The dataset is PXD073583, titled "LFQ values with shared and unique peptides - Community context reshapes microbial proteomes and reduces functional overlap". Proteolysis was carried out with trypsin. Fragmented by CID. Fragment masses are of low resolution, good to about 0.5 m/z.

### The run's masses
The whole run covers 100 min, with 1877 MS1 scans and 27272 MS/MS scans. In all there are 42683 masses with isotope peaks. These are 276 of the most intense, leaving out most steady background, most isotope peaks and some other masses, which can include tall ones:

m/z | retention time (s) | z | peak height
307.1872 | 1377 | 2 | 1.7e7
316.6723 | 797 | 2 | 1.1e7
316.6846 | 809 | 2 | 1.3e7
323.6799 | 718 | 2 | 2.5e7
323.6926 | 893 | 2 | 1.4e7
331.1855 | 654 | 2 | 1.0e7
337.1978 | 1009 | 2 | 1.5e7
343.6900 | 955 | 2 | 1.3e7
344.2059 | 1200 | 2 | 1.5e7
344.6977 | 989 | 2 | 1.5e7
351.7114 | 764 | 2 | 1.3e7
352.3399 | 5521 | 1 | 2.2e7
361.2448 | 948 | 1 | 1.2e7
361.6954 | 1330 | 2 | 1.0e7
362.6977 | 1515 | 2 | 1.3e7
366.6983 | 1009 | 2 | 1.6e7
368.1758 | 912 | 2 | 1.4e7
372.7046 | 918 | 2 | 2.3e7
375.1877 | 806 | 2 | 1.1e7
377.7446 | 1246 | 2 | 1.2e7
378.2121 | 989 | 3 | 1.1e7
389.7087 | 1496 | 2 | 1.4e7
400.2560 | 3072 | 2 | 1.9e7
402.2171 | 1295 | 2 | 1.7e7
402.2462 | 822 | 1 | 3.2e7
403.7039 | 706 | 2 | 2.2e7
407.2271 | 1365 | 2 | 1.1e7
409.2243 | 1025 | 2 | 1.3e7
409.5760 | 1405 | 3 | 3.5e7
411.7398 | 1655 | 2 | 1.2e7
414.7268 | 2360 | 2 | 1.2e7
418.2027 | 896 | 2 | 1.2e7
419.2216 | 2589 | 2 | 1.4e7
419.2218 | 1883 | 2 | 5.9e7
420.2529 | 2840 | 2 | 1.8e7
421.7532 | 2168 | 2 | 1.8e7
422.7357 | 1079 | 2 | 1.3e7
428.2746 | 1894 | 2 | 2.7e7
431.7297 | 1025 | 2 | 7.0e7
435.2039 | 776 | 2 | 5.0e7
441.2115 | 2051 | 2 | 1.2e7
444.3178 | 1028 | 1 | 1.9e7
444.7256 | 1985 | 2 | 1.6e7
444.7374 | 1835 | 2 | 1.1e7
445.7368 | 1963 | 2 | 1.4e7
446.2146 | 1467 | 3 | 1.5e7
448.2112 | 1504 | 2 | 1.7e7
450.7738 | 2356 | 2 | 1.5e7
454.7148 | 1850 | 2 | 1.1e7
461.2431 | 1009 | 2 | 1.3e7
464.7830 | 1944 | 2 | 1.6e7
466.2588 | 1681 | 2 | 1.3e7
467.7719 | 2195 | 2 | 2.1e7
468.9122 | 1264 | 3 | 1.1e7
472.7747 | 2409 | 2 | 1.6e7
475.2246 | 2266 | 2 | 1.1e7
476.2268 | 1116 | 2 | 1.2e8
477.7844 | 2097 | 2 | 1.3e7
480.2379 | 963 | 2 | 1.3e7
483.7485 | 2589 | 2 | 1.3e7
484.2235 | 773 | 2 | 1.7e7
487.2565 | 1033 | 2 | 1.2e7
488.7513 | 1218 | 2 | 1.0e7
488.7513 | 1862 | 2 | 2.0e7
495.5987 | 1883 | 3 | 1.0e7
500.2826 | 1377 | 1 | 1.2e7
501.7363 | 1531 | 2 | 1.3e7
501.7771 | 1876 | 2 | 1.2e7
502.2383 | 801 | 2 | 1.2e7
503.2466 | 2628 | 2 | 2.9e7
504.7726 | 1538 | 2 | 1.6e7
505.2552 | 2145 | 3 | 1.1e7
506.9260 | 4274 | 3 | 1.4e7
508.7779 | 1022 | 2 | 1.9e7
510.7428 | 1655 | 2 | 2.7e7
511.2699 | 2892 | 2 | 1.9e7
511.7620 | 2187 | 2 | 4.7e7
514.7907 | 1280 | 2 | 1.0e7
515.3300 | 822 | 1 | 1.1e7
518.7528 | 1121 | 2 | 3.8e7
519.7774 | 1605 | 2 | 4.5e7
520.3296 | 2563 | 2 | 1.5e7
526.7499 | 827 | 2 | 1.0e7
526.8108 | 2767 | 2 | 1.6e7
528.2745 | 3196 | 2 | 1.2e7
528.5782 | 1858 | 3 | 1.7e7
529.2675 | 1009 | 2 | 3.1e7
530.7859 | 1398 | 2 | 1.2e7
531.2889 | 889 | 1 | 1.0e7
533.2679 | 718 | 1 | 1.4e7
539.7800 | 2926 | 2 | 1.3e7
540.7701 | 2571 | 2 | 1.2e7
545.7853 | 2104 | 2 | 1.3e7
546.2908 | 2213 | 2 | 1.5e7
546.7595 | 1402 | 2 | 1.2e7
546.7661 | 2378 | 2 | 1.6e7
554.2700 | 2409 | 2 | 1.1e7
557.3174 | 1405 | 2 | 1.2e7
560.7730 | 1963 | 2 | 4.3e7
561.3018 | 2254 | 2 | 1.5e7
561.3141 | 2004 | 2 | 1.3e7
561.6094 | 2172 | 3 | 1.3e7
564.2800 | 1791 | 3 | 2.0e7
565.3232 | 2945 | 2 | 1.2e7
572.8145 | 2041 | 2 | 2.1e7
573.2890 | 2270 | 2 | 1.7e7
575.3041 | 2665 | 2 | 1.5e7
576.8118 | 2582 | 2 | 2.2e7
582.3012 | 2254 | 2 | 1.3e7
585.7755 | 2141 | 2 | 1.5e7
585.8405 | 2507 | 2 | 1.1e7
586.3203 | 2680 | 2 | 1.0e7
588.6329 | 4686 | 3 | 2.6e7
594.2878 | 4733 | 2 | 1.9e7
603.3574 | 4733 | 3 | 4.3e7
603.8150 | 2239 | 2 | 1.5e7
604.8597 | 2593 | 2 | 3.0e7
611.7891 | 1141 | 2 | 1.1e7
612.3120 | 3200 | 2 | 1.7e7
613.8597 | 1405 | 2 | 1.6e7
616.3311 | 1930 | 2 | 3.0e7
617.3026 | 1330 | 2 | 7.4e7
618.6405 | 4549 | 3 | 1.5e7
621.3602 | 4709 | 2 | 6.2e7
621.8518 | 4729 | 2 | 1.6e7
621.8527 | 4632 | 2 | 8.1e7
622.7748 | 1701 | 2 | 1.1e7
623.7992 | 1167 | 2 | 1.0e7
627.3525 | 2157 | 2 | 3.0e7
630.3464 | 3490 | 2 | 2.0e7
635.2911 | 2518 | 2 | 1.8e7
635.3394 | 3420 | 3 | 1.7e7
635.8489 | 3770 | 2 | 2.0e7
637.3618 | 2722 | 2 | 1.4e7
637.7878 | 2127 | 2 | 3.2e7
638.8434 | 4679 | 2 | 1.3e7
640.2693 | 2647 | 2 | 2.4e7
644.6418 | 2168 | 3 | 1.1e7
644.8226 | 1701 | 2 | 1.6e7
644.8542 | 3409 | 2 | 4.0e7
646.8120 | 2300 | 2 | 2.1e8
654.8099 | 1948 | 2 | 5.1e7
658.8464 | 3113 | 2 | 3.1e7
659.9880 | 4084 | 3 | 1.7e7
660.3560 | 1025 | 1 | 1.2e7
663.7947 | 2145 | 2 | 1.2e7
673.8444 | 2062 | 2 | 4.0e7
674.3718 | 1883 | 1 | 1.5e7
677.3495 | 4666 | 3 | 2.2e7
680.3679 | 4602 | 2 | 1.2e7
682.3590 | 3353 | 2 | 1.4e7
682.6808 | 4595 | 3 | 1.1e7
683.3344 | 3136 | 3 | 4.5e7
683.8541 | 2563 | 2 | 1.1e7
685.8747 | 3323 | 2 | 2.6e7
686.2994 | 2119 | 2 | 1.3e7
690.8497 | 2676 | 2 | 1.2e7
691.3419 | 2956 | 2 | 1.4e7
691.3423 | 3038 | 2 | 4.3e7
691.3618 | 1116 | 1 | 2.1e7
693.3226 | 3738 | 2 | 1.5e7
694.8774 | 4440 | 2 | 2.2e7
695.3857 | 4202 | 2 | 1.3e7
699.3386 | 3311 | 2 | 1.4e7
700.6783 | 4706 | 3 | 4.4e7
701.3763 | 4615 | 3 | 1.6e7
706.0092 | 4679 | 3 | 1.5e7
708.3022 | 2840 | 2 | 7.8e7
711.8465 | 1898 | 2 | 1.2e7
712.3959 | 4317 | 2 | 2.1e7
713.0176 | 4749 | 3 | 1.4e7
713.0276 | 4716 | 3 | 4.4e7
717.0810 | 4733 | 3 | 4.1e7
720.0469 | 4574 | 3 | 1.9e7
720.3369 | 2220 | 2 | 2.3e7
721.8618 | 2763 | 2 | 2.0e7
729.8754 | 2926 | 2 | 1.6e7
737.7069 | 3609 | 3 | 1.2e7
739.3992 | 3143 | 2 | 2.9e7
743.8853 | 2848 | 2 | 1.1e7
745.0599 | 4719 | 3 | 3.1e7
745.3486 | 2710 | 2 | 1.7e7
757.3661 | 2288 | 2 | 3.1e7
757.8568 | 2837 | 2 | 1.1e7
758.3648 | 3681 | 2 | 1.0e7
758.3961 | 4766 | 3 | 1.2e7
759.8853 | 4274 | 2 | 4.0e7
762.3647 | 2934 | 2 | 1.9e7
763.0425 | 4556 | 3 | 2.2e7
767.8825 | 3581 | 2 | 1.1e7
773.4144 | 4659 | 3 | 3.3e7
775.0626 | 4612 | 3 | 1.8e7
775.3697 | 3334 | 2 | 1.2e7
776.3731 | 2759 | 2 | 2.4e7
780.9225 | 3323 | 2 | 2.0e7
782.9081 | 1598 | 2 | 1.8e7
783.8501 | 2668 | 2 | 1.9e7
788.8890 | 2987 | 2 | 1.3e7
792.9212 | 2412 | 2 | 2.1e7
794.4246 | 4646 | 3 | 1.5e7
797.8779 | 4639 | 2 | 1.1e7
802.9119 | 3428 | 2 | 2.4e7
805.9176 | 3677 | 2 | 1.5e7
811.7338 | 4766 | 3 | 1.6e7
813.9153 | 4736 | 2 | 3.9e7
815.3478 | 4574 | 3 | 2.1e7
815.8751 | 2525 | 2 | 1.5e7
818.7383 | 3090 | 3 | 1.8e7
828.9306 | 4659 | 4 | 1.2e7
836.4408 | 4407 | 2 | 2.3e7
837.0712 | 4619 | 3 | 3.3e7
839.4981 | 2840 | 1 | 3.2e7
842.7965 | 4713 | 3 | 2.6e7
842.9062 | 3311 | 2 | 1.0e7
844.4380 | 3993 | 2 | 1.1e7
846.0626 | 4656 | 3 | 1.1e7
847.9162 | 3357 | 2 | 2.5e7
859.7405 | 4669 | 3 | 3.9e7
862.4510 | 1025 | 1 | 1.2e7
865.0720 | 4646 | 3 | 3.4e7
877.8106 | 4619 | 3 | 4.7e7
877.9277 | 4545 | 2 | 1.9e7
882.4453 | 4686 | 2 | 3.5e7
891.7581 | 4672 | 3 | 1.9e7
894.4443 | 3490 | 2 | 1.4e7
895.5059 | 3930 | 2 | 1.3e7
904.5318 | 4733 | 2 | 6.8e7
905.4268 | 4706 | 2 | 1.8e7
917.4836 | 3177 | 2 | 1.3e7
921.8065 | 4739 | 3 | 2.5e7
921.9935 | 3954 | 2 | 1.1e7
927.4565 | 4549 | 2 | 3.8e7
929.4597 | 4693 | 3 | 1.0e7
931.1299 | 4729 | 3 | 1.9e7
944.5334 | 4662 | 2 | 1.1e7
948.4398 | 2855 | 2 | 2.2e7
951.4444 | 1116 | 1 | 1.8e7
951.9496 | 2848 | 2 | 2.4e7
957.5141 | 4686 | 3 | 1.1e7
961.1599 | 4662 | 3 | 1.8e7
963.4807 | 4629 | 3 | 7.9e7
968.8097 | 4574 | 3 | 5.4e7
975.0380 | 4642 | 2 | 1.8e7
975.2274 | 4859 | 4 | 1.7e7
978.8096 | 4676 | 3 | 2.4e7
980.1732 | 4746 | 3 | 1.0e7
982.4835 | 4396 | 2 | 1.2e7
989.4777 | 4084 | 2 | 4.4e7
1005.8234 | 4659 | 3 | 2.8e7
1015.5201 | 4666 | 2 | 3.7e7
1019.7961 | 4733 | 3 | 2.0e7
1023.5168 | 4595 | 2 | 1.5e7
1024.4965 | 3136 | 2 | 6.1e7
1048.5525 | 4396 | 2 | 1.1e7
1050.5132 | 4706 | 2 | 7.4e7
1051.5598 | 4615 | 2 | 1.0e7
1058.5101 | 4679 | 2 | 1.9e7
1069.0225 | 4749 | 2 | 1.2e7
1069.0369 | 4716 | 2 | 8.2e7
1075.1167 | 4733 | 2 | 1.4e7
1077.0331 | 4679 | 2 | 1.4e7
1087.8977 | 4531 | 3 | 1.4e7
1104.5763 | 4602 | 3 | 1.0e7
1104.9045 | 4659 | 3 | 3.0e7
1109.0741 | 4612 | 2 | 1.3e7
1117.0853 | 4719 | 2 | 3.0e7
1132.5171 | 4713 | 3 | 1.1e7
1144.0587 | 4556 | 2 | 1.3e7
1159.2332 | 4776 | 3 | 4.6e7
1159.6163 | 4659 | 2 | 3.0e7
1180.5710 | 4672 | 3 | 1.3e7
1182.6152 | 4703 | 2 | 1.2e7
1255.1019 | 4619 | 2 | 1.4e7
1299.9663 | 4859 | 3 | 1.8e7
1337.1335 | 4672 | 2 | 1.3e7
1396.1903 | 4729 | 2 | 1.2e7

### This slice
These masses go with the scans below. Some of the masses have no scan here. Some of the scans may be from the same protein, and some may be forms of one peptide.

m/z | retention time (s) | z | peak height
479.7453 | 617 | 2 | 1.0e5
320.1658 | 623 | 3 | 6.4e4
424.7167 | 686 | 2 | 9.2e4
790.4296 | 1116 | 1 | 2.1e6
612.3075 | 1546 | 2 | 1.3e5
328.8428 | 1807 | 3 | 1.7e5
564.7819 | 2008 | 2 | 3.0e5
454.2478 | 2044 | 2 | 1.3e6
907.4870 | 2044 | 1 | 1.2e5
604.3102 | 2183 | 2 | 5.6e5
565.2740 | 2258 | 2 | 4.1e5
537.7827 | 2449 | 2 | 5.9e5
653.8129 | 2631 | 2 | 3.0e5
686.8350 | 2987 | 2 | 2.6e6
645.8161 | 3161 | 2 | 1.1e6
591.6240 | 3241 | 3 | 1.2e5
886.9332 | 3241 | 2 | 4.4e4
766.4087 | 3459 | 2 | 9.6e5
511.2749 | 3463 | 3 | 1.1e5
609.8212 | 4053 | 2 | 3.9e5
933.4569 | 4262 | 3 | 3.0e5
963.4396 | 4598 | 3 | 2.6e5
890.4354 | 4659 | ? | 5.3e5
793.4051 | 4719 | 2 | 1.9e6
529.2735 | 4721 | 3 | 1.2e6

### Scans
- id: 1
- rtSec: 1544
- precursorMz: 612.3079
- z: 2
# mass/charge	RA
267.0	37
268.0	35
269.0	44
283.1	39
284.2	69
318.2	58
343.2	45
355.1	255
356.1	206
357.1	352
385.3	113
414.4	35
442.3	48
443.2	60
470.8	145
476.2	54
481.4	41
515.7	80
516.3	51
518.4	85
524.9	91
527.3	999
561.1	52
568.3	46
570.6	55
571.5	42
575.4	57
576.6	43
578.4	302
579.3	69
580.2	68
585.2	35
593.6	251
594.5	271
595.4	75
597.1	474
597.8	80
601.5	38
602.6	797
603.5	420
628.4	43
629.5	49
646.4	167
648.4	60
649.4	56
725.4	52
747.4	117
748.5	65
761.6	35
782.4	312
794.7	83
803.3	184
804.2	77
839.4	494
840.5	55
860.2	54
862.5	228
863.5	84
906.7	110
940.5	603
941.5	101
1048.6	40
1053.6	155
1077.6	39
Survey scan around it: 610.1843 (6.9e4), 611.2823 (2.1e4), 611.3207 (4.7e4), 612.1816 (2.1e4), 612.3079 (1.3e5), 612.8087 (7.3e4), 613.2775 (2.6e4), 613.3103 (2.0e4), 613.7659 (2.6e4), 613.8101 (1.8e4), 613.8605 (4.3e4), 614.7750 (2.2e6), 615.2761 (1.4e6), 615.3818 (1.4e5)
Fragment ions:
318.2  y3
578.4  y5
782.4  y7
839.4  y8
940.5  y9
470.8  y9++
1053.6  y10
527.3  y10++
284.2  b3
385.3  b4
442.3  b5
646.4  b7
906.7  b9
1077.6  b11
518.4  y10-H2O++
628.4  b7-H2O
414.4  a5
579.3  y5 iso1
840.5  y8 iso1
941.5  y9 iso1
Putative IDs: {"AVITGGM(ox)PYGNK": 0.99}
Source protein: Methionyl-tRNA synthetase (SAMN02745229_03017, A0A1M6AS48, Butyrivibrio fibrisolvens)

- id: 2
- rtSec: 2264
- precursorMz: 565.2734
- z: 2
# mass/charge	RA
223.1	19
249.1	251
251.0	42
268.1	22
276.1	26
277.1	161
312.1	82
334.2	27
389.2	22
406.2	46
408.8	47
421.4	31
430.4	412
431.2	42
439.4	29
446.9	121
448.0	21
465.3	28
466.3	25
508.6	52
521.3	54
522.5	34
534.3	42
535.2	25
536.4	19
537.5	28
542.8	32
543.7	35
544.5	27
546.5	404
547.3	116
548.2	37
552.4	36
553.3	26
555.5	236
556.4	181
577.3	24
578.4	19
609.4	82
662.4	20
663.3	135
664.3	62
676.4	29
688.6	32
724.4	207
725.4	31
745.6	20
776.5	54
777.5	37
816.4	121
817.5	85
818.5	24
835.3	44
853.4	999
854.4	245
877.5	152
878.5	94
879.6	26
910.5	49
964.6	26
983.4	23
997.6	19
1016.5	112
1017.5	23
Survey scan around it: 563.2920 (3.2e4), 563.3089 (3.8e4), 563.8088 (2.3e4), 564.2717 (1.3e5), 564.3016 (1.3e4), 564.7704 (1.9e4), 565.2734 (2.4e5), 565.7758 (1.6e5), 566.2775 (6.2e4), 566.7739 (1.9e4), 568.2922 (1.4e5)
Fragment ions:
276.1  y2
389.2  y3
552.4  y4
609.4  y5
724.4  y6
853.4  y7
1016.5  y8
277.1  b2
406.2  b3
521.3  b4
983.4  b8
534.3  y4-H2O
835.3  y7-H2O
249.1  a2
725.4  y6 iso1
1017.5  y8 iso1
Putative IDs: {"LYEN(deam)GYIEK": 0.99}
Source protein: Methionyl-tRNA synthetase (SAMN02745229_03017, A0A1M6AS48, Butyrivibrio fibrisolvens)

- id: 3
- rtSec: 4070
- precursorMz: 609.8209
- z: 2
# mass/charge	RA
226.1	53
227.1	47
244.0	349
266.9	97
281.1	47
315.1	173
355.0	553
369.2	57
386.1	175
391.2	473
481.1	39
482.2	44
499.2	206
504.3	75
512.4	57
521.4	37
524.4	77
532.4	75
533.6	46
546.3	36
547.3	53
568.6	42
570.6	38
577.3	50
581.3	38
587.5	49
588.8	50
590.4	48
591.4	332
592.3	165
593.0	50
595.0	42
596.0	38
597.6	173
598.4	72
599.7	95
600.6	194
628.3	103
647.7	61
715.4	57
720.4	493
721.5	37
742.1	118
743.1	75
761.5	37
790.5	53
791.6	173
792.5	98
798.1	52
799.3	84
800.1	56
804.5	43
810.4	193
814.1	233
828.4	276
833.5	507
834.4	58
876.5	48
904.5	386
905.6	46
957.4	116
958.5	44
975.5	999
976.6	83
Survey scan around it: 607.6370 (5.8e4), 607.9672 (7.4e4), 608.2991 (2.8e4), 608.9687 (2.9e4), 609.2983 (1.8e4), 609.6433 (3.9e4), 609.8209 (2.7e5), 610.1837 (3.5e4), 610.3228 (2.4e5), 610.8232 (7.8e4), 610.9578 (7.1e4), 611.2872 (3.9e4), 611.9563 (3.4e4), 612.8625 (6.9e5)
Fragment ions:
391.2  y3
504.3  y4
591.4  y5
720.4  y6
833.5  y7
904.5  y8
975.5  y9
244.0  b2
315.1  b3
386.1  b4
499.2  b5
628.3  b6
715.4  b7
828.4  b8
369.2  b4-NH3
481.1  b5-H2O
482.2  b5-NH3
810.4  b8-H2O
957.4  b9-H2O
600.6  p-H2O++
592.3  y5 iso1
721.5  y6 iso1
834.4  y7 iso1
905.6  y8 iso1
976.6  y9 iso1
Putative IDs: {"DQAALESLFPK": 0.99}
Source protein: Methionyl-tRNA synthetase (SAMN02745229_03017, A0A1M6AS48, Butyrivibrio fibrisolvens)

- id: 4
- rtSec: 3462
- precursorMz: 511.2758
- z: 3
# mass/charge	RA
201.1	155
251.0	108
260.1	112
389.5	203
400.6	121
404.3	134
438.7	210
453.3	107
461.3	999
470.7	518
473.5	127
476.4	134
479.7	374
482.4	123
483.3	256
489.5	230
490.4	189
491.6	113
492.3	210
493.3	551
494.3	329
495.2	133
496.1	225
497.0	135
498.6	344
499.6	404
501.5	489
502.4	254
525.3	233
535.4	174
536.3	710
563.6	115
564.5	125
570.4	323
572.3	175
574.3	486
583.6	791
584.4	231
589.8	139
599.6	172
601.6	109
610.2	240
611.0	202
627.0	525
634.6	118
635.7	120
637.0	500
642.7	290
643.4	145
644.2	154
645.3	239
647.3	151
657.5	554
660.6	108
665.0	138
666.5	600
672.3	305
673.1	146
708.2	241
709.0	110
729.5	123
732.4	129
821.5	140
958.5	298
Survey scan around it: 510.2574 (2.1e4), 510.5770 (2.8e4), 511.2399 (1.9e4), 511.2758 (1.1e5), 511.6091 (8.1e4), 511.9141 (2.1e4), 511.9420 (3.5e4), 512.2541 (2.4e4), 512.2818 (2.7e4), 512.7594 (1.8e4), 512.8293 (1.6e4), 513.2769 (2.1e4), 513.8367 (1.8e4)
Fragment ions:
404.3  y4
461.3  y5
574.3  y6
645.3  y7
732.4  y8
666.5  y14++
201.1  b2
525.3  b5
672.3  b6
729.5  b7
958.5  b10
479.7  b10++
536.3  b11++
665.0  b14++
470.7  b10-H2O++
673.1  b6 iso1
Putative IDs: {"ISPNLFGASALGEAGK": 0.99}
Source protein: Methionyl-tRNA synthetase (SAMN02745229_03017, A0A1M6AS48, Butyrivibrio fibrisolvens)

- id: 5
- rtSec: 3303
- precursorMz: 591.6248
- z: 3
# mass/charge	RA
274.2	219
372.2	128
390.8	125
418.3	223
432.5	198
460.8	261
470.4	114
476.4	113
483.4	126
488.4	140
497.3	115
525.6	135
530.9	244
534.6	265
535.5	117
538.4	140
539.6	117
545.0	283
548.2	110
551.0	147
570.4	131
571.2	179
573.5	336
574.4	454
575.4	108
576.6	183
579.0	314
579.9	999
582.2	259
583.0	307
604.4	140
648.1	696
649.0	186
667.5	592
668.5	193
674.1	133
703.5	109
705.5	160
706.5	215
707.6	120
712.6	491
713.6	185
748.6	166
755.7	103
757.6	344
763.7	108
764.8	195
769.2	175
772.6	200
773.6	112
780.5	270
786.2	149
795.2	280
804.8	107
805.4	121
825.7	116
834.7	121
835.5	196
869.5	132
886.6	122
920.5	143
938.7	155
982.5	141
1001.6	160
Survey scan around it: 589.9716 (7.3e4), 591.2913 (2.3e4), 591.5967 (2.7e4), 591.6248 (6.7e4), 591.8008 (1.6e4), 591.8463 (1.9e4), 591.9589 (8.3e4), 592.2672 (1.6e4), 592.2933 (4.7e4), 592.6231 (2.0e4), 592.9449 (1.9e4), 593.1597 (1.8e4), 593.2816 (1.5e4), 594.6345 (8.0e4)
Fragment ions:
538.4  y4
667.5  y5
780.5  y6
938.7  y8
534.6  y9++
706.5  b6
835.5  b7
418.3  b7++
497.3  b9++
764.8  b13++
757.6  y13-H2O++
668.5  y5 iso1
707.6  b6 iso1
Putative IDs: {"LKEDGYEGTIEEYVK": 0.90}
Source protein: Methionyl-tRNA synthetase (SAMN02745229_03017, A0A1M6AS48, Butyrivibrio fibrisolvens)

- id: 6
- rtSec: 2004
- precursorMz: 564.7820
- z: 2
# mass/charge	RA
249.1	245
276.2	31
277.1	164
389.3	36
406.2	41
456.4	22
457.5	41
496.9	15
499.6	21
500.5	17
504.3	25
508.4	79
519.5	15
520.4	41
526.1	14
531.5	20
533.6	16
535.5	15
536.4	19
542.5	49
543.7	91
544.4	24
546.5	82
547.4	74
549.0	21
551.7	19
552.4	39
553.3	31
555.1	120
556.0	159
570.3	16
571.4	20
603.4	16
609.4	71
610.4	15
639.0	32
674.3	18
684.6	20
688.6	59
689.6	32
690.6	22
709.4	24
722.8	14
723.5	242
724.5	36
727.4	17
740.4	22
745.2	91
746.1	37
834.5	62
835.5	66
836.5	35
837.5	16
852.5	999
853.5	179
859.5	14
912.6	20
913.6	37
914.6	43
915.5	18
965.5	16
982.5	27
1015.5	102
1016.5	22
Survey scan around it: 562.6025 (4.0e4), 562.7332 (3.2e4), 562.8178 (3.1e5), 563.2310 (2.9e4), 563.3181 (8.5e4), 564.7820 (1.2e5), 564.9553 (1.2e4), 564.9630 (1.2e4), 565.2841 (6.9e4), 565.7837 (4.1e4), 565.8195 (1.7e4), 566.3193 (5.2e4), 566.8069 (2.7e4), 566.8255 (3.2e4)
Compared with scan 2, the neutral mass is about 0.98 Da lighter. Shared peaks include scan 2's b2, b3, y2, y4 and y5.
Fragment ions:
276.2  y2
552.4  y4
609.4  y5
723.5  y6
852.5  y7
1015.5  y8
508.4  y8++
277.1  b2
406.2  b3
520.4  b4
740.4  b6
853.5  b7
982.5  b8
834.5  y7-H2O
249.1  a2
556.0  p-H2O++
610.4  y5 iso1
724.5  y6 iso1
1016.5  y8 iso1
Putative IDs: {"LYENGYIEK": 0.99}
Source protein: Methionyl-tRNA synthetase (SAMN02745229_03017, A0A1M6AS48, Butyrivibrio fibrisolvens)

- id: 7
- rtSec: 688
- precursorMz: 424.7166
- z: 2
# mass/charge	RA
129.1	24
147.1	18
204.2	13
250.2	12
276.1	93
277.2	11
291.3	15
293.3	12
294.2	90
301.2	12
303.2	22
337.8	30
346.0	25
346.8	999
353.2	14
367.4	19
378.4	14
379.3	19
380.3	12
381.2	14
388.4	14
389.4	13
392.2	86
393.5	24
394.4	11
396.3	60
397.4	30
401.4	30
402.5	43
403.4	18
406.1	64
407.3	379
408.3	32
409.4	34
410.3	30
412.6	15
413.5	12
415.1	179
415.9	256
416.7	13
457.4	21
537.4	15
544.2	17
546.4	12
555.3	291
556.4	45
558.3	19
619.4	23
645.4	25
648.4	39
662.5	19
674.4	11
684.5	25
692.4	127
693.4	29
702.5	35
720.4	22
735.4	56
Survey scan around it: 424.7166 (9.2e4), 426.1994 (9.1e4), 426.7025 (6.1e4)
Fragment ions:
392.2  y4
555.3  y5
692.4  y6
346.8  y6++
396.3  y7++
294.2  b3
457.4  b4
645.4  b6
702.5  b7
276.1  b3-H2O
684.5  b7-H2O
415.9  p-H2O++
556.4  y5 iso1
693.4  y6 iso1
Putative IDs: {"GVHYTSGK": 0.99}
Source protein: Methionyl-tRNA synthetase (SAMN02745229_03017, A0A1M6AS48, Butyrivibrio fibrisolvens)

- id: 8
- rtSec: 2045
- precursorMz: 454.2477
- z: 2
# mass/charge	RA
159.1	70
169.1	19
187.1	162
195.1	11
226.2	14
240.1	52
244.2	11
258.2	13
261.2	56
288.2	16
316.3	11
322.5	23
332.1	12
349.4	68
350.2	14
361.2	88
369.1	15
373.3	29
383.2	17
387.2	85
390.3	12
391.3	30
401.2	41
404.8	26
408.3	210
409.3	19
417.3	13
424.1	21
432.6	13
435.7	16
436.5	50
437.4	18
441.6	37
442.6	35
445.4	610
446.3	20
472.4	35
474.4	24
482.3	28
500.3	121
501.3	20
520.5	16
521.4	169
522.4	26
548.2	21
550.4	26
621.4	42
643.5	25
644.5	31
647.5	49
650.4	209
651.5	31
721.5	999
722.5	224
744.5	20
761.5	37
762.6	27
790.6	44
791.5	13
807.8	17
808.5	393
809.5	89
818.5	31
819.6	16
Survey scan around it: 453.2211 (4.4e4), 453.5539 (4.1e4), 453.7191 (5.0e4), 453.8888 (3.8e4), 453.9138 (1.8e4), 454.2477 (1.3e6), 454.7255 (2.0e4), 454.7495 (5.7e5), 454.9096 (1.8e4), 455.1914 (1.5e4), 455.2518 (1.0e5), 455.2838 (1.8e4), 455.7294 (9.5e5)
Fragment ions:
261.2  y2
408.3  y3
521.4  y4
650.4  y5
721.5  y6
361.2  y6++
808.5  y7
404.8  y7++
187.1  b2
387.2  b4
500.3  b5
647.5  b6
761.5  b7
391.3  y3-NH3
240.1  b3-H2O
482.3  b5-H2O
159.1  a2
445.4  p-H2O++
409.3  y3 iso1
501.3  b5 iso1
522.4  y4 iso1
651.5  y5 iso1
722.5  y6 iso1
809.5  y7 iso1
Putative IDs: {"VSAEIFNK": 0.99}
Source protein: Methionyl-tRNA synthetase (SAMN02745229_03017, A0A1M6AS48, Butyrivibrio fibrisolvens)

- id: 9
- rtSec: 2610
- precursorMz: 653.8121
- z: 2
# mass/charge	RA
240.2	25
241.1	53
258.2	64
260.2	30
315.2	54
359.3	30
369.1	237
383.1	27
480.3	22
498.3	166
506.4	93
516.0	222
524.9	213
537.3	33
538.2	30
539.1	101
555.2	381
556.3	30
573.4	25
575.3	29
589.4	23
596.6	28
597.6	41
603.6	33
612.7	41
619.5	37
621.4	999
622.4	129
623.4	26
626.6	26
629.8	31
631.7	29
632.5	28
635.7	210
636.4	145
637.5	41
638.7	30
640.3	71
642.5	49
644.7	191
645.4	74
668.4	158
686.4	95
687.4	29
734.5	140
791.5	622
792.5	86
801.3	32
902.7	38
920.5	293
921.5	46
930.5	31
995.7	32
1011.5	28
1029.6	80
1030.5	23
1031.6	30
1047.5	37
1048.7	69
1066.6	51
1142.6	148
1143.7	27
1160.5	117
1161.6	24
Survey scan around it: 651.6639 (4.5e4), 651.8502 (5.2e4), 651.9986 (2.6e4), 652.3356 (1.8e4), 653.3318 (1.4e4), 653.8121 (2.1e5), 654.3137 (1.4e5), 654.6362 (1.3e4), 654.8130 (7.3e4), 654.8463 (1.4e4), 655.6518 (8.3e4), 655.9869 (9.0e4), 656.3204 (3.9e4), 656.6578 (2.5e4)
Fragment ions:
260.2  y2
506.4  y4
621.4  y5
734.5  y6
791.5  y7
920.5  y8
1048.7  y9
524.9  y9++
589.4  y10++
573.4  b5
686.4  b6
801.3  b7
1047.5  b9
1160.5  b10
1031.6  y9-NH3
516.0  y9-H2O++
241.1  b2-H2O
369.1  b3-H2O
498.3  b4-H2O
555.2  b5-H2O
668.4  b6-H2O
930.5  b8-H2O
1142.6  b10-H2O
644.7  p-H2O++
622.4  y5 iso1
687.4  b6 iso1
792.5  y7 iso1
921.5  y8 iso1
1161.6  b10 iso1
Putative IDs: {"EEQEGIDM(ox)VLK": 0.99}
Source protein: Methionyl-tRNA synthetase (SAMN02745229_03017, A0A1M6AS48, Butyrivibrio fibrisolvens)

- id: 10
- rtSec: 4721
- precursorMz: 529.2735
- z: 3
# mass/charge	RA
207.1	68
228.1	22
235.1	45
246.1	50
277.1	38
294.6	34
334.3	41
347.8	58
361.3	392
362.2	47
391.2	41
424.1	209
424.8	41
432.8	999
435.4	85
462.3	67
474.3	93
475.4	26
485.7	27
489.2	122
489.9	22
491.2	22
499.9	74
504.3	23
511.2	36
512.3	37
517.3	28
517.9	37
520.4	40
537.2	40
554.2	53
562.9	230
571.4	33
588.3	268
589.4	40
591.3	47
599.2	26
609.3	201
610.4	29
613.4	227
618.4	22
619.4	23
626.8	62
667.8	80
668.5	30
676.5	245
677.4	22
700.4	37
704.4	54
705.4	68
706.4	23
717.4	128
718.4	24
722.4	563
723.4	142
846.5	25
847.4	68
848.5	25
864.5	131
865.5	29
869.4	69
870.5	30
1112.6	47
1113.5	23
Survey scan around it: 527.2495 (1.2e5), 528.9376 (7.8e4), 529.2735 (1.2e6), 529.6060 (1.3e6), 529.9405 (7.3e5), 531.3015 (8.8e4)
Fragment ions:
246.1  y2
361.3  y3
474.3  y4
588.3  y5
717.4  y6
864.5  y7
432.8  y7++
489.2  y8++
562.9  y9++
626.8  y10++
676.5  y11++
235.1  b2
334.3  b3
462.3  b4
609.3  b5
722.4  b6
869.4  b7
435.4  b7++
499.9  b8++
1112.6  b9
613.4  b10++
228.1  y2-H2O
700.4  y6-NH3
847.4  y7-NH3
591.3  b5-H2O
704.4  b6-H2O
705.4  b6-NH3
207.1  a2
424.1  y7-NH3++ or y7-H2O++
362.2  y3 iso1
475.4  y4 iso1
589.4  y5 iso1
610.4  b5 iso1
718.4  y6 iso1
723.4  b6 iso1
848.5  y7-NH3 iso1
865.5  y7 iso1
870.5  b7 iso1
1113.5  b9 iso1
Putative IDs: {"SFVQFIFENLDAR": 0.99}
Source protein: Methionyl-tRNA synthetase (SAMN02745229_03017, A0A1M6AS48, Butyrivibrio fibrisolvens)

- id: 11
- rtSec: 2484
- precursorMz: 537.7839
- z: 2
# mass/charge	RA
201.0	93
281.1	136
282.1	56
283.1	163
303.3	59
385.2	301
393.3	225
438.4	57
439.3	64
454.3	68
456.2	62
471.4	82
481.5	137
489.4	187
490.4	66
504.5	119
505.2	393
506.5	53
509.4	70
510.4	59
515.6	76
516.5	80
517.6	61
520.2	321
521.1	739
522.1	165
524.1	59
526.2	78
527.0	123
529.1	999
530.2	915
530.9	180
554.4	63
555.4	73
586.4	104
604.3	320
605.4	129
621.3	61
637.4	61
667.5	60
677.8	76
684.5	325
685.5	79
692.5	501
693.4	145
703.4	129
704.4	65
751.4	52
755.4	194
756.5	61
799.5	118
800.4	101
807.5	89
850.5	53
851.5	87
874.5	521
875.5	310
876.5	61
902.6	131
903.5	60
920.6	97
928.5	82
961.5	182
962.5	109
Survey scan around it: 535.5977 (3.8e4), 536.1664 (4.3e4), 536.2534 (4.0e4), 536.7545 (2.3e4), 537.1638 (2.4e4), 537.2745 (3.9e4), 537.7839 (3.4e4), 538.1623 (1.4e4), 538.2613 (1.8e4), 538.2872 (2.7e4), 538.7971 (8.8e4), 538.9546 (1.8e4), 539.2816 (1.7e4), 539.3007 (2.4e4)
Fragment ions:
303.3  y3
489.4  y4
604.3  y5
703.4  y6
874.5  y8
961.5  y9
481.5  y9++
201.0  b2
586.4  b6
928.5  b9
799.5  y7-H2O
454.3  b5-NH3
755.4  b7-NH3
471.4  b5 or y4-H2O
529.1  p-H2O++
490.4  y4 iso1
605.4  y5 iso1
704.4  y6 iso1
756.5  b7-NH3 iso1
875.5  y8 iso1
962.5  y9 iso1
Putative IDs: {"LSGNVDWGVK": 0.99}
Source protein: Methionyl-tRNA synthetase (SAMN02745229_03017, A0A1M6AS48, Butyrivibrio fibrisolvens)

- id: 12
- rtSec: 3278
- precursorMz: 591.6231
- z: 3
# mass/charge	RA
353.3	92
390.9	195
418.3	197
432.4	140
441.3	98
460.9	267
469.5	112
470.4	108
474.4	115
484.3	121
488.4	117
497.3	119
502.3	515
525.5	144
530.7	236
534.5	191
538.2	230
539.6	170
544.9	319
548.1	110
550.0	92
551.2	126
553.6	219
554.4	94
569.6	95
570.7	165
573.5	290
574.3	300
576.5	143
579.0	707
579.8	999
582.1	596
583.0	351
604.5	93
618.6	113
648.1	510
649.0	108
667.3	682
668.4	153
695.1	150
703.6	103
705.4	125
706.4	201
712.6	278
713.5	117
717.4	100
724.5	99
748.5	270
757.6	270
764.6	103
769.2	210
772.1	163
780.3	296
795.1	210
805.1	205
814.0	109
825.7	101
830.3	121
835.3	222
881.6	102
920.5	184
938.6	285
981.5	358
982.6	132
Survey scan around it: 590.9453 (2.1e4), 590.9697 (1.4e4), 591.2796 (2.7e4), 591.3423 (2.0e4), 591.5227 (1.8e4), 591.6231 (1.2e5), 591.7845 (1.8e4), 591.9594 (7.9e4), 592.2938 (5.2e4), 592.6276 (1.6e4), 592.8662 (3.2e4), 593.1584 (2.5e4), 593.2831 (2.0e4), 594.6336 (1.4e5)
Same precursor as scan 5 and at about the same time. Shared peaks include that scan's b7, b7++, b9++, b13++, y4, y5, y6 and y9++.
Fragment ions:
538.2  y4
667.3  y5
780.3  y6
441.3  y7++
534.5  y9++
830.3  y14++
835.3  b7
418.3  b7++
497.3  b9++
618.6  b11++
764.6  b13++
814.0  b14++
544.9  b10-H2O++
668.4  y5 iso1
Putative IDs: {"LKEDGYEGTIEEYVK": 0.99}
Source protein: Methionyl-tRNA synthetase (SAMN02745229_03017, A0A1M6AS48, Butyrivibrio fibrisolvens)

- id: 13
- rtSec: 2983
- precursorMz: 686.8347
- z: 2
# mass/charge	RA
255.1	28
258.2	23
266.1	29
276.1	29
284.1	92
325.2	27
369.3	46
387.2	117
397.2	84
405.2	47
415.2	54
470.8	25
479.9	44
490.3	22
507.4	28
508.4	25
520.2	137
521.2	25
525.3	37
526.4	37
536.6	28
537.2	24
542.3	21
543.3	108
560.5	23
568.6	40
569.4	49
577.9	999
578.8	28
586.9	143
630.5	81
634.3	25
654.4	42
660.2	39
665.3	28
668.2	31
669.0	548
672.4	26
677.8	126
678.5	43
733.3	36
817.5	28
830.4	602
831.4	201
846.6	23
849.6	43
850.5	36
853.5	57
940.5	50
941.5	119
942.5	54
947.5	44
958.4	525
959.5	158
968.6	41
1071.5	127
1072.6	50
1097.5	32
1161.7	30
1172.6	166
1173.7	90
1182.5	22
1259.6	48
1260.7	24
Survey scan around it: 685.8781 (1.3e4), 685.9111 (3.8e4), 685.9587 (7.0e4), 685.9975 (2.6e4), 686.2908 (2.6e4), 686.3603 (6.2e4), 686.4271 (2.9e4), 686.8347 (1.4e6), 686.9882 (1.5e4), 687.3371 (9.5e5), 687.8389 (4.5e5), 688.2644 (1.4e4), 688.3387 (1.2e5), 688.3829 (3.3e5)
Fragment ions:
276.1  y2
405.2  y3
520.2  y4
830.4  y6
958.4  y7
479.9  y7++
1071.5  y8
1172.6  y9
586.9  y9++
1259.6  y10
630.5  y10++
415.2  b4
543.3  b5
853.5  b7
968.6  b8
1097.5  b9
258.2  y2-H2O
665.3  y5-H2O
941.5  y7-NH3
577.9  y9-H2O++
284.1  b3-H2O
397.2  b4-H2O
525.3  b5-H2O
672.4  b6-H2O
387.2  y3-H2O or a4
677.8  p-H2O++
521.2  y4 iso1
831.4  y6 iso1
942.5  y7-NH3 iso1
959.5  y7 iso1
1072.6  y8 iso1
1173.7  y9 iso1
1260.7  y10 iso1
Putative IDs: {"LSTLQFYDEEK": 0.99}
Source protein: Methionyl-tRNA synthetase (SAMN02745229_03017, A0A1M6AS48, Butyrivibrio fibrisolvens)

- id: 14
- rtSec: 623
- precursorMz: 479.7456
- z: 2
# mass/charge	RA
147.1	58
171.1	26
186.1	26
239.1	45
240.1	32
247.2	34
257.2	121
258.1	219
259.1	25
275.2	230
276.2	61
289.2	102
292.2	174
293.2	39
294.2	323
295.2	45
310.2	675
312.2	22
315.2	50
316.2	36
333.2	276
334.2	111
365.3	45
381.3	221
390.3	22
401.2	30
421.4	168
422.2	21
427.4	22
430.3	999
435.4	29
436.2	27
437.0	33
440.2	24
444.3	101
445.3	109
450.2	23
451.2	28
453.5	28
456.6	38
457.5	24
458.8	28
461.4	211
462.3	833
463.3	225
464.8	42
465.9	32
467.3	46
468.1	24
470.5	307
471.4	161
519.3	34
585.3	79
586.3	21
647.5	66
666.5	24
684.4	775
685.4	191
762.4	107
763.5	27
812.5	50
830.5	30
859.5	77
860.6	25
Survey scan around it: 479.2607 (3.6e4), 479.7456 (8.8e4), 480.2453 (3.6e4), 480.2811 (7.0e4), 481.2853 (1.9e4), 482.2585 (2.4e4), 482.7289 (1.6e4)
Fragment ions:
147.1  y1
275.2  y2
390.3  y3
519.3  y4
647.5  y5
762.4  y6
859.5  y7
430.3  y7++
312.2  b3
440.2  b4
684.4  b6
812.5  b7
257.2  y2-H2O
258.1  y2-NH3
421.4  y7-H2O++
294.2  b3-H2O
470.5  p-H2O++
685.4  b6 iso1
763.5  y6 iso1
860.6  y7 iso1
Putative IDs: {"VPDKEDQK": 0.99}
Source protein: Methionyl-tRNA synthetase (SAMN02745229_03017, A0A1M6AS48, Butyrivibrio fibrisolvens)

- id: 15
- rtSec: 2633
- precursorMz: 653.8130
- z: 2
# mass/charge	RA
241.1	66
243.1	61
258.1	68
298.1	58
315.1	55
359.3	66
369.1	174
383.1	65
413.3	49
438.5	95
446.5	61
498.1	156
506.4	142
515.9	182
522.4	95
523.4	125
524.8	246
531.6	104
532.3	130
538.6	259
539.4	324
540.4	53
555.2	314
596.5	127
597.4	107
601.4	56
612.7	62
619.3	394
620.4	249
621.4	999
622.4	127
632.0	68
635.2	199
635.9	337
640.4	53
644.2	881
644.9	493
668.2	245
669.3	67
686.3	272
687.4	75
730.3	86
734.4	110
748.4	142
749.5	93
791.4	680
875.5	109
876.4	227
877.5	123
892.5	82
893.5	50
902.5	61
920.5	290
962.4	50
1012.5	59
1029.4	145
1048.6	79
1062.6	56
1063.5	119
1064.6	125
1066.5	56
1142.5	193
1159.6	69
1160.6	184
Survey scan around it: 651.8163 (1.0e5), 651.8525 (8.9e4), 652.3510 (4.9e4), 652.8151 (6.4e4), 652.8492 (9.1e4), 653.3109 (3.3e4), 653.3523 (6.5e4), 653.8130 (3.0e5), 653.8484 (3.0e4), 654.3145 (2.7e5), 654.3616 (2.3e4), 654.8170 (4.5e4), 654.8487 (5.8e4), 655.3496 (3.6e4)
The same precursor as scan 9 and at about the same time. The peaks in common include that scan's b10, y4, y5, y6, y7, y8, y9 and y9++.
Fragment ions:
359.3  y3
506.4  y4
621.4  y5
734.4  y6
791.4  y7
920.5  y8
1048.6  y9
524.8  y9++
686.3  b6
1160.6  b10
902.5  y8-H2O
1159.6  y10-H2O
241.1  b2-H2O
369.1  b3-H2O
555.2  b5-H2O
668.2  b6-H2O
1029.4  b9-H2O
1142.5  b10-H2O
644.9  p-H2O++
622.4  y5 iso1
687.4  b6 iso1
Putative IDs: {"EEQEGIDM(ox)VLK": 0.99}
Source protein: Methionyl-tRNA synthetase (SAMN02745229_03017, A0A1M6AS48, Butyrivibrio fibrisolvens)

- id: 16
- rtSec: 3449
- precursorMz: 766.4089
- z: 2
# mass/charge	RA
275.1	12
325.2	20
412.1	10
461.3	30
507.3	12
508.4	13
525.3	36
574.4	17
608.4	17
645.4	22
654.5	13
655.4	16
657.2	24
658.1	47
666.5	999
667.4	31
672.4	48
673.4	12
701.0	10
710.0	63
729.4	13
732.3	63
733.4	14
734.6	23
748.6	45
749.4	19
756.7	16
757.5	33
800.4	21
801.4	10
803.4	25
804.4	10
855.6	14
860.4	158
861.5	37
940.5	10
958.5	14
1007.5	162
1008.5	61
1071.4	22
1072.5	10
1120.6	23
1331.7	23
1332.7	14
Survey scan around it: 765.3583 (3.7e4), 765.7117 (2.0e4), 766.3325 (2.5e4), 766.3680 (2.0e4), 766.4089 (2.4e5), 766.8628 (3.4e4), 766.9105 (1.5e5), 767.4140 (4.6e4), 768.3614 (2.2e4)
The same neutral mass as scan 4, at another charge and at about the same time. The peaks in common include that scan's b5, b6, b10, y5, y6, y7, y8 and y14++.
Fragment ions:
461.3  y5
574.4  y6
645.4  y7
732.3  y8
803.4  y9
860.4  y10
1007.5  y11
1120.6  y12
1331.7  y14
666.5  y14++
710.0  y15++
525.3  b5
672.4  b6
800.4  b8
958.5  b10
1071.4  b11
940.5  b10-H2O
757.5  p-H2O++
673.4  b6 iso1
733.4  y8 iso1
801.4  b8 iso1
804.4  y9 iso1
861.5  y10 iso1
1008.5  y11 iso1
1072.5  b11 iso1
1332.7  y14 iso1
Putative IDs: {"ISPNLFGASALGEAGK": 0.99}
Source protein: Methionyl-tRNA synthetase (SAMN02745229_03017, A0A1M6AS48, Butyrivibrio fibrisolvens)

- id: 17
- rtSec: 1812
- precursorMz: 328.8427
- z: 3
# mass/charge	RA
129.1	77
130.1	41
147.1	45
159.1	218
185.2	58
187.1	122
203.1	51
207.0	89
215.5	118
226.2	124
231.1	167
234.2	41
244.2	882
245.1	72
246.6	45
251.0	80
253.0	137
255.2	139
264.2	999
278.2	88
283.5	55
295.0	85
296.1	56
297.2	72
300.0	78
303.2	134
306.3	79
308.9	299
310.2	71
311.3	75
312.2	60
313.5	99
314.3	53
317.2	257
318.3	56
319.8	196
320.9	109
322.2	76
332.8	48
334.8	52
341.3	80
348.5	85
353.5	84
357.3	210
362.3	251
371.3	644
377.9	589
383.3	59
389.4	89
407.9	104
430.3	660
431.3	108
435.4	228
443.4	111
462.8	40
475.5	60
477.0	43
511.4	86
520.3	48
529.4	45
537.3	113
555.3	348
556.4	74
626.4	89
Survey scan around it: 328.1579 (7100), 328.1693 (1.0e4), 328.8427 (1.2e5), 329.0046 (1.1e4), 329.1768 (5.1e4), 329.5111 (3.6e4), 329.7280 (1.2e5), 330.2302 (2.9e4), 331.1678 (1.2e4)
Fragment ions:
147.1  y1
244.2  y2
430.3  y3
529.4  y4
626.4  y5
377.9  y6++
435.4  y7++
231.1  b2
555.3  b5
278.2  b5++
371.3  b6++
226.2  y2-H2O
362.3  b6-H2O++
203.1  a2
159.1  W immonium
431.3  y3 iso1
556.4  b5 iso1
Putative IDs: {"DDKPVWPK": 0.99}
Source protein: Methionyl-tRNA synthetase (SAMN02745229_03017, A0A1M6AS48, Butyrivibrio fibrisolvens)

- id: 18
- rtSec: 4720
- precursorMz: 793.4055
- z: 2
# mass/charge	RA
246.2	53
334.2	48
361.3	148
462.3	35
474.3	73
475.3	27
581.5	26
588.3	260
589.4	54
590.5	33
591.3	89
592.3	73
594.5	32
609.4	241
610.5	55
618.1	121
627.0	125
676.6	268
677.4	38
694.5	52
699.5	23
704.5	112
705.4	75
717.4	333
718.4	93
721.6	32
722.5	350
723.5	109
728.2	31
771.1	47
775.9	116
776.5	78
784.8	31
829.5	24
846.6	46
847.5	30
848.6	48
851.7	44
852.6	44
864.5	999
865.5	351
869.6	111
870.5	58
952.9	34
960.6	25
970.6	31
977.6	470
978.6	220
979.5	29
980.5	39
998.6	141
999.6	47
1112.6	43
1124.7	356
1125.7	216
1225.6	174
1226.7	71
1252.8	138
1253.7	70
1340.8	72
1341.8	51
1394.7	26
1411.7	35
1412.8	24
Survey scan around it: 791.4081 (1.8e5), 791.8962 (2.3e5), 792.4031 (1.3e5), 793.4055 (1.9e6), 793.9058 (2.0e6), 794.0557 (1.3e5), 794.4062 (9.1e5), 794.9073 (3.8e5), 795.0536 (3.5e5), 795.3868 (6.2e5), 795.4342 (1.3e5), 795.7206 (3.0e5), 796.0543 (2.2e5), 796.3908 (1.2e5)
The same neutral mass as scan 10, in a different charge state and at about the same time. Recurring here: scan 10's y2, y3, y4, y5, y6, y7, y10++ and y11++.
Fragment ions:
246.2  y2
361.3  y3
474.3  y4
588.3  y5
717.4  y6
864.5  y7
977.6  y8
1124.7  y9
1252.8  y10
627.0  y10++
676.6  y11++
334.2  b3
462.3  b4
609.4  b5
722.5  b6
869.6  b7
998.6  b8
1112.6  b9
1225.6  b10
1340.8  b11
1411.7  b12
699.5  y6-H2O
846.6  y7-H2O
960.6  y8-NH3
618.1  y10-H2O++
591.3  b5-H2O
704.5  b6-H2O
852.6  b7-NH3
980.5  b8-H2O
1394.7  b12-NH3
581.5  a5
694.5  a6
970.6  a8
475.3  y4 iso1
589.4  y5 iso1
610.5  b5 iso1
718.4  y6 iso1
723.5  b6 iso1
865.5  y7 iso1
870.5  b7 iso1
978.6  y8 iso1
999.6  b8 iso1
1125.7  y9 iso1
1226.7  b10 iso1
1253.7  y10 iso1
1341.8  b11 iso1
1412.8  b12 iso1
Putative IDs: {"SFVQFIFENLDAR": 0.99}
Source protein: Methionyl-tRNA synthetase (SAMN02745229_03017, A0A1M6AS48, Butyrivibrio fibrisolvens)

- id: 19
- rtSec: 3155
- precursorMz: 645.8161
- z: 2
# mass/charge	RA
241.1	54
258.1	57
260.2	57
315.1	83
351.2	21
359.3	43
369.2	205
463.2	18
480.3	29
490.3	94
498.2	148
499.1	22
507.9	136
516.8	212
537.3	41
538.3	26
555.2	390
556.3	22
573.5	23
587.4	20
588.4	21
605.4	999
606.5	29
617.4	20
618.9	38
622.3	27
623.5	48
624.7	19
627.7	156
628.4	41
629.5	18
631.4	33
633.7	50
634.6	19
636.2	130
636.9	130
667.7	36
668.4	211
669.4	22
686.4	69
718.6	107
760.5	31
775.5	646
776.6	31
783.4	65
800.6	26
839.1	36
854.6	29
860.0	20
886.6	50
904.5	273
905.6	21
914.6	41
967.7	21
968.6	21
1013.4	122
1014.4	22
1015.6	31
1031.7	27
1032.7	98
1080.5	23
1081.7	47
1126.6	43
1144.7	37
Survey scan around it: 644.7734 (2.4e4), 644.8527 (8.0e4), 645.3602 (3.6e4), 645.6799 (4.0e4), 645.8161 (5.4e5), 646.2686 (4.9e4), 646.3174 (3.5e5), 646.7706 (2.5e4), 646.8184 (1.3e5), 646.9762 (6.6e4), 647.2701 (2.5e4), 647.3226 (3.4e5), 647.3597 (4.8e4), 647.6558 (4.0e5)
Relative to scan 9, the neutral mass is about 15.99 Da lighter. Recurring here: scan 9's b6 and y2. Moved by the same mass: scan 9's y4 to 490.3, y5 to 605.4, y6 to 718.6, y7 to 775.5, y8 to 904.5.
Fragment ions:
260.2  y2
359.3  y3
490.3  y4
605.4  y5
718.6  y6
775.5  y7
904.5  y8
1032.7  y9
516.8  y9++
686.4  b6
587.4  y5-H2O
588.4  y5-NH3
886.6  y8-H2O
1015.6  y9-NH3
507.9  y9-H2O++
241.1  b2-H2O
369.2  b3-H2O
498.2  b4-H2O
555.2  b5-H2O
668.4  b6-H2O
783.4  b7-H2O
1013.4  b9-H2O
1126.6  b10-H2O
636.9  p-H2O++
606.5  y5 iso1
776.6  y7 iso1
905.6  y8 iso1
Putative IDs: {"EEQEGIDMVLK": 0.99}
Source protein: Methionyl-tRNA synthetase (SAMN02745229_03017, A0A1M6AS48, Butyrivibrio fibrisolvens)

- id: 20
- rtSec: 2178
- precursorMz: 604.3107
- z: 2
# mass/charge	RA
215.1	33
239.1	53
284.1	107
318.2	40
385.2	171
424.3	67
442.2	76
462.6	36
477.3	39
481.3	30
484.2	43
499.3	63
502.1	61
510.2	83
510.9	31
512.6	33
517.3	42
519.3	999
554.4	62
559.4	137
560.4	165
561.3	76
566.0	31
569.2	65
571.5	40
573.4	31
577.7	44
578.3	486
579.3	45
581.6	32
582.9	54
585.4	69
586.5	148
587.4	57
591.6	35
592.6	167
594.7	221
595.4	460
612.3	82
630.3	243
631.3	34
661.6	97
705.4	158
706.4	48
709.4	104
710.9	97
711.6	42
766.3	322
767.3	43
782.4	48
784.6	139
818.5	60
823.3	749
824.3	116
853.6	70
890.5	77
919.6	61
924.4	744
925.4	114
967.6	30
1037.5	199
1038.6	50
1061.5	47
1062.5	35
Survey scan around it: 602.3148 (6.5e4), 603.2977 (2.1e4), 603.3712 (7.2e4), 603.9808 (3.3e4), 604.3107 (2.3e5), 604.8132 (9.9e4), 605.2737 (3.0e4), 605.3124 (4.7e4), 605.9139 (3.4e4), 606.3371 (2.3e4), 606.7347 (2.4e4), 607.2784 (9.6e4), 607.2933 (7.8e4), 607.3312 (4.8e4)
Relative to scan 1, this peptide measures about 15.99 Da lighter. Shared peaks include that scan's b3, b4, b5, y3 and y5. Moved by the same mass: scan 1's b7 to 630.3, b9 to 890.5, b11 to 1061.5, y7 to 766.3, y8 to 823.3.
Fragment ions:
318.2  y3
578.3  y5
709.4  y6
766.3  y7
823.3  y8
924.4  y9
1037.5  y10
519.3  y10++
284.1  b3
385.2  b4
442.2  b5
499.3  b6
630.3  b7
890.5  b9
1061.5  b11
424.3  b5-H2O
612.3  b7-H2O
595.4  p-H2O++
579.3  y5 iso1
631.3  b7 iso1
767.3  y7 iso1
824.3  y8 iso1
925.4  y9 iso1
1038.6  y10 iso1
1062.5  b11 iso1
Putative IDs: {"AVITGGMPYGNK": 0.99}
Source protein: Methionyl-tRNA synthetase (SAMN02745229_03017, A0A1M6AS48, Butyrivibrio fibrisolvens)

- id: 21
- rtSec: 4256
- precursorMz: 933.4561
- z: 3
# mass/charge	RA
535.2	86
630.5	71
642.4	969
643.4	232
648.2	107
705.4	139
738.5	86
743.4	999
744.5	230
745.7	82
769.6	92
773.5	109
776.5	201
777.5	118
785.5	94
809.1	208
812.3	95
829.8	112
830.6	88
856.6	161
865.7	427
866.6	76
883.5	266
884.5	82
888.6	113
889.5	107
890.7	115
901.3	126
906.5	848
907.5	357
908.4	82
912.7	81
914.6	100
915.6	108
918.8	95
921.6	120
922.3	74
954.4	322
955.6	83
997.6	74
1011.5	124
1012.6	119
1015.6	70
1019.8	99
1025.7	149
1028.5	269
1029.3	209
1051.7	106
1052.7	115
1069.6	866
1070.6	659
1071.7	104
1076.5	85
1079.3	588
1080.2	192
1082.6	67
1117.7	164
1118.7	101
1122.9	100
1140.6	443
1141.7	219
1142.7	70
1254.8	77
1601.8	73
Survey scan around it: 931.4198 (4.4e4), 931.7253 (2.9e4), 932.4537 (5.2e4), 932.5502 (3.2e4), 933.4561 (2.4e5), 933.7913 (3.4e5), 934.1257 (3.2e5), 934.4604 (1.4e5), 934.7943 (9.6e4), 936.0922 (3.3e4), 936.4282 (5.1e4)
Fragment ions:
642.4  y5
743.4  y6
906.5  y7
1069.6  y8
1140.6  y9
1076.5  y18++
535.2  b6
648.2  b7
776.5  b8
1117.7  b11
773.5  b15++
865.7  b17++
1028.5  b19++
1079.3  b20++
888.6  y7-H2O
643.4  y5 iso1
744.5  y6 iso1
777.5  b8 iso1
907.5  y7 iso1
1070.6  y8 iso1
1118.7  b11 iso1
1141.7  y9 iso1
Putative IDs: {"ASSSSDIKPPM(ox)ADELLAYYTPEQLR": 0.90}
Source protein: Methionyl-tRNA synthetase (SAMN02745229_03017, A0A1M6AS48, Butyrivibrio fibrisolvens)

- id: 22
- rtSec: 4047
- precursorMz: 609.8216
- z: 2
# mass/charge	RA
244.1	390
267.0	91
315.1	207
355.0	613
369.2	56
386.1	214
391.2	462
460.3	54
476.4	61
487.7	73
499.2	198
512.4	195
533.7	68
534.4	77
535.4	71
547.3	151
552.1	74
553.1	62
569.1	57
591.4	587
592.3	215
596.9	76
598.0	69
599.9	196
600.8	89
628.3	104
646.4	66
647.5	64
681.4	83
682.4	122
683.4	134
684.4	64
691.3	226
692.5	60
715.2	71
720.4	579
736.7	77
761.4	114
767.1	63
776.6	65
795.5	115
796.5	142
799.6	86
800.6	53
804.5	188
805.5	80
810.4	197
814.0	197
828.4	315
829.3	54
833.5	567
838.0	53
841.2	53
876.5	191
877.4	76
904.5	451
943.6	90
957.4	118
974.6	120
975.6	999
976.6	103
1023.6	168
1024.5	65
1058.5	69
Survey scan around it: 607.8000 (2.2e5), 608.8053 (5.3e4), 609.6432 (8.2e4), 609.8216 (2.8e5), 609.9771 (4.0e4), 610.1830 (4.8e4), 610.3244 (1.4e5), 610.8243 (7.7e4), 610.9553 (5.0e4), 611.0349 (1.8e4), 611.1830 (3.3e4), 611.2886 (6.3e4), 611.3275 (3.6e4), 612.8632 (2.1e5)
The same precursor as scan 3 and at about the same time. Recurring here: scan 3's b7, b8, y3, y5, y6, y7, y8 and y9.
Fragment ions:
391.2  y3
591.4  y5
720.4  y6
833.5  y7
904.5  y8
975.6  y9
244.1  b2
315.1  b3
386.1  b4
499.2  b5
628.3  b6
715.2  b7
828.4  b8
369.2  b4-NH3
810.4  b8-H2O
957.4  b9-H2O
592.3  y5 iso1
829.3  b8 iso1
976.6  y9 iso1
Putative IDs: {"DQAALESLFPK": 0.99}
Source protein: Methionyl-tRNA synthetase (SAMN02745229_03017, A0A1M6AS48, Butyrivibrio fibrisolvens)

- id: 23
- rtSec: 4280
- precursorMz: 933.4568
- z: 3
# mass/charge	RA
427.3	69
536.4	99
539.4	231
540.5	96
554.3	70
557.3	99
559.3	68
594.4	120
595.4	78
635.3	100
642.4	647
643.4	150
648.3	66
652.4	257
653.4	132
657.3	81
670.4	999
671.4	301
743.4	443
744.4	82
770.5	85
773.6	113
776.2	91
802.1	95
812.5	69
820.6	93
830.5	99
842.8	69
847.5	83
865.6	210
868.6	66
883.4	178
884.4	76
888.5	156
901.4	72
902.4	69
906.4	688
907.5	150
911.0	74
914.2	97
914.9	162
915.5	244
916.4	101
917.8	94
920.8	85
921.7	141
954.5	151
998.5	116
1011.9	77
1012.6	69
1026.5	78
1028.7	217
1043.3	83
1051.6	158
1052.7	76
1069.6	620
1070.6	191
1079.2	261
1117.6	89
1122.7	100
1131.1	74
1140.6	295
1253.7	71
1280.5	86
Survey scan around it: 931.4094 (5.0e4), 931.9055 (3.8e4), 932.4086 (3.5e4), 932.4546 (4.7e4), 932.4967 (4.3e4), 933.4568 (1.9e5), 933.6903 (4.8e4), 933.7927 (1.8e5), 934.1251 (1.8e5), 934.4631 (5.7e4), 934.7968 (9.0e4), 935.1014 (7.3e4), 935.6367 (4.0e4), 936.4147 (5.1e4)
Same precursor as scan 21 and at about the same time. Shared peaks include scan 21's b17++, b19++, b20++, y5, y6, y7, y8 and y9.
Fragment ions:
642.4  y5
743.4  y6
906.4  y7
1069.6  y8
1140.6  y9
1253.7  y10
914.9  y15++
1011.9  y17++
648.3  b7
1117.6  b11
559.3  b11++
652.4  b13++
773.6  b15++
865.6  b17++
1028.7  b19++
1079.2  b20++
888.5  y7-H2O
954.5  y16-H2O++
643.4  y5 iso1
744.4  y6 iso1
907.5  y7 iso1
1070.6  y8 iso1
Putative IDs: {"ASSSSDIKPPM(ox)ADELLAYYTPEQLR": 0.99}
Source protein: Methionyl-tRNA synthetase (SAMN02745229_03017, A0A1M6AS48, Butyrivibrio fibrisolvens)

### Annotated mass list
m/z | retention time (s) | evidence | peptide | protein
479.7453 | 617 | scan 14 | VPDKEDQK | Methionyl-tRNA synthetase (A0A1M6AS48)
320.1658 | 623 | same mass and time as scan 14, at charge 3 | VPDKEDQK | Methionyl-tRNA synthetase (A0A1M6AS48)
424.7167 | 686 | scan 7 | GVHYTSGK | Methionyl-tRNA synthetase (A0A1M6AS48)
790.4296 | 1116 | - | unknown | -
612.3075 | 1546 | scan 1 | AVITGGM(ox)PYGNK | Methionyl-tRNA synthetase (A0A1M6AS48)
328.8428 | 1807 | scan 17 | DDKPVWPK | Methionyl-tRNA synthetase (A0A1M6AS48)
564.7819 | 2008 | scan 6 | LYENGYIEK | Methionyl-tRNA synthetase (A0A1M6AS48)
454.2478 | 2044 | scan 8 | VSAEIFNK | Methionyl-tRNA synthetase (A0A1M6AS48)
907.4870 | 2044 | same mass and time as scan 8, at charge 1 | VSAEIFNK | Methionyl-tRNA synthetase (A0A1M6AS48)
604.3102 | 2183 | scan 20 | AVITGGMPYGNK | Methionyl-tRNA synthetase (A0A1M6AS48)
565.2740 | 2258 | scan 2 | LYEN(deam)GYIEK | Methionyl-tRNA synthetase (A0A1M6AS48)
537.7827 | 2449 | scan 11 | LSGNVDWGVK | Methionyl-tRNA synthetase (A0A1M6AS48)
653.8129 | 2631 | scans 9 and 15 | EEQEGIDM(ox)VLK | Methionyl-tRNA synthetase (A0A1M6AS48)
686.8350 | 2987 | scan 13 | LSTLQFYDEEK | Methionyl-tRNA synthetase (A0A1M6AS48)
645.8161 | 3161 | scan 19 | EEQEGIDMVLK | Methionyl-tRNA synthetase (A0A1M6AS48)
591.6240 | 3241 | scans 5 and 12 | LKEDGYEGTIEEYVK | Methionyl-tRNA synthetase (A0A1M6AS48)
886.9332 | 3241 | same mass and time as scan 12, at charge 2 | LKEDGYEGTIEEYVK | Methionyl-tRNA synthetase (A0A1M6AS48)
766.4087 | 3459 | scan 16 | ISPNLFGASALGEAGK | Methionyl-tRNA synthetase (A0A1M6AS48)
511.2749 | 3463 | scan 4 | ISPNLFGASALGEAGK | Methionyl-tRNA synthetase (A0A1M6AS48)
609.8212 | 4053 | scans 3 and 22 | DQAALESLFPK | Methionyl-tRNA synthetase (A0A1M6AS48)
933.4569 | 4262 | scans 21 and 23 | ASSSSDIKPPM(ox)ADELLAYYTPEQLR | Methionyl-tRNA synthetase (A0A1M6AS48)
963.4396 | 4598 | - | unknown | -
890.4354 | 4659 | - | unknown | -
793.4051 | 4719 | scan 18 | SFVQFIFENLDAR | Methionyl-tRNA synthetase (A0A1M6AS48)
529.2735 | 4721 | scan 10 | SFVQFIFENLDAR | Methionyl-tRNA synthetase (A0A1M6AS48)

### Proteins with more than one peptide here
- Scans 1, 2, 3, 4, 5, 6, 7, 8, 9, 10, 11, 12, 13, 14, 15, 16, 17, 18, 19, 20, 21, 22 and 23: 14 peptides of Methionyl-tRNA synthetase (SAMN02745229_03017, A0A1M6AS48, Butyrivibrio fibrisolvens). These scans cover residues 8-15, 17-28, 78-92, 107-122, 127-154, 263-273, 283-295, 306-313, 320-337, 434-458 and 482-492 of its 665 residues.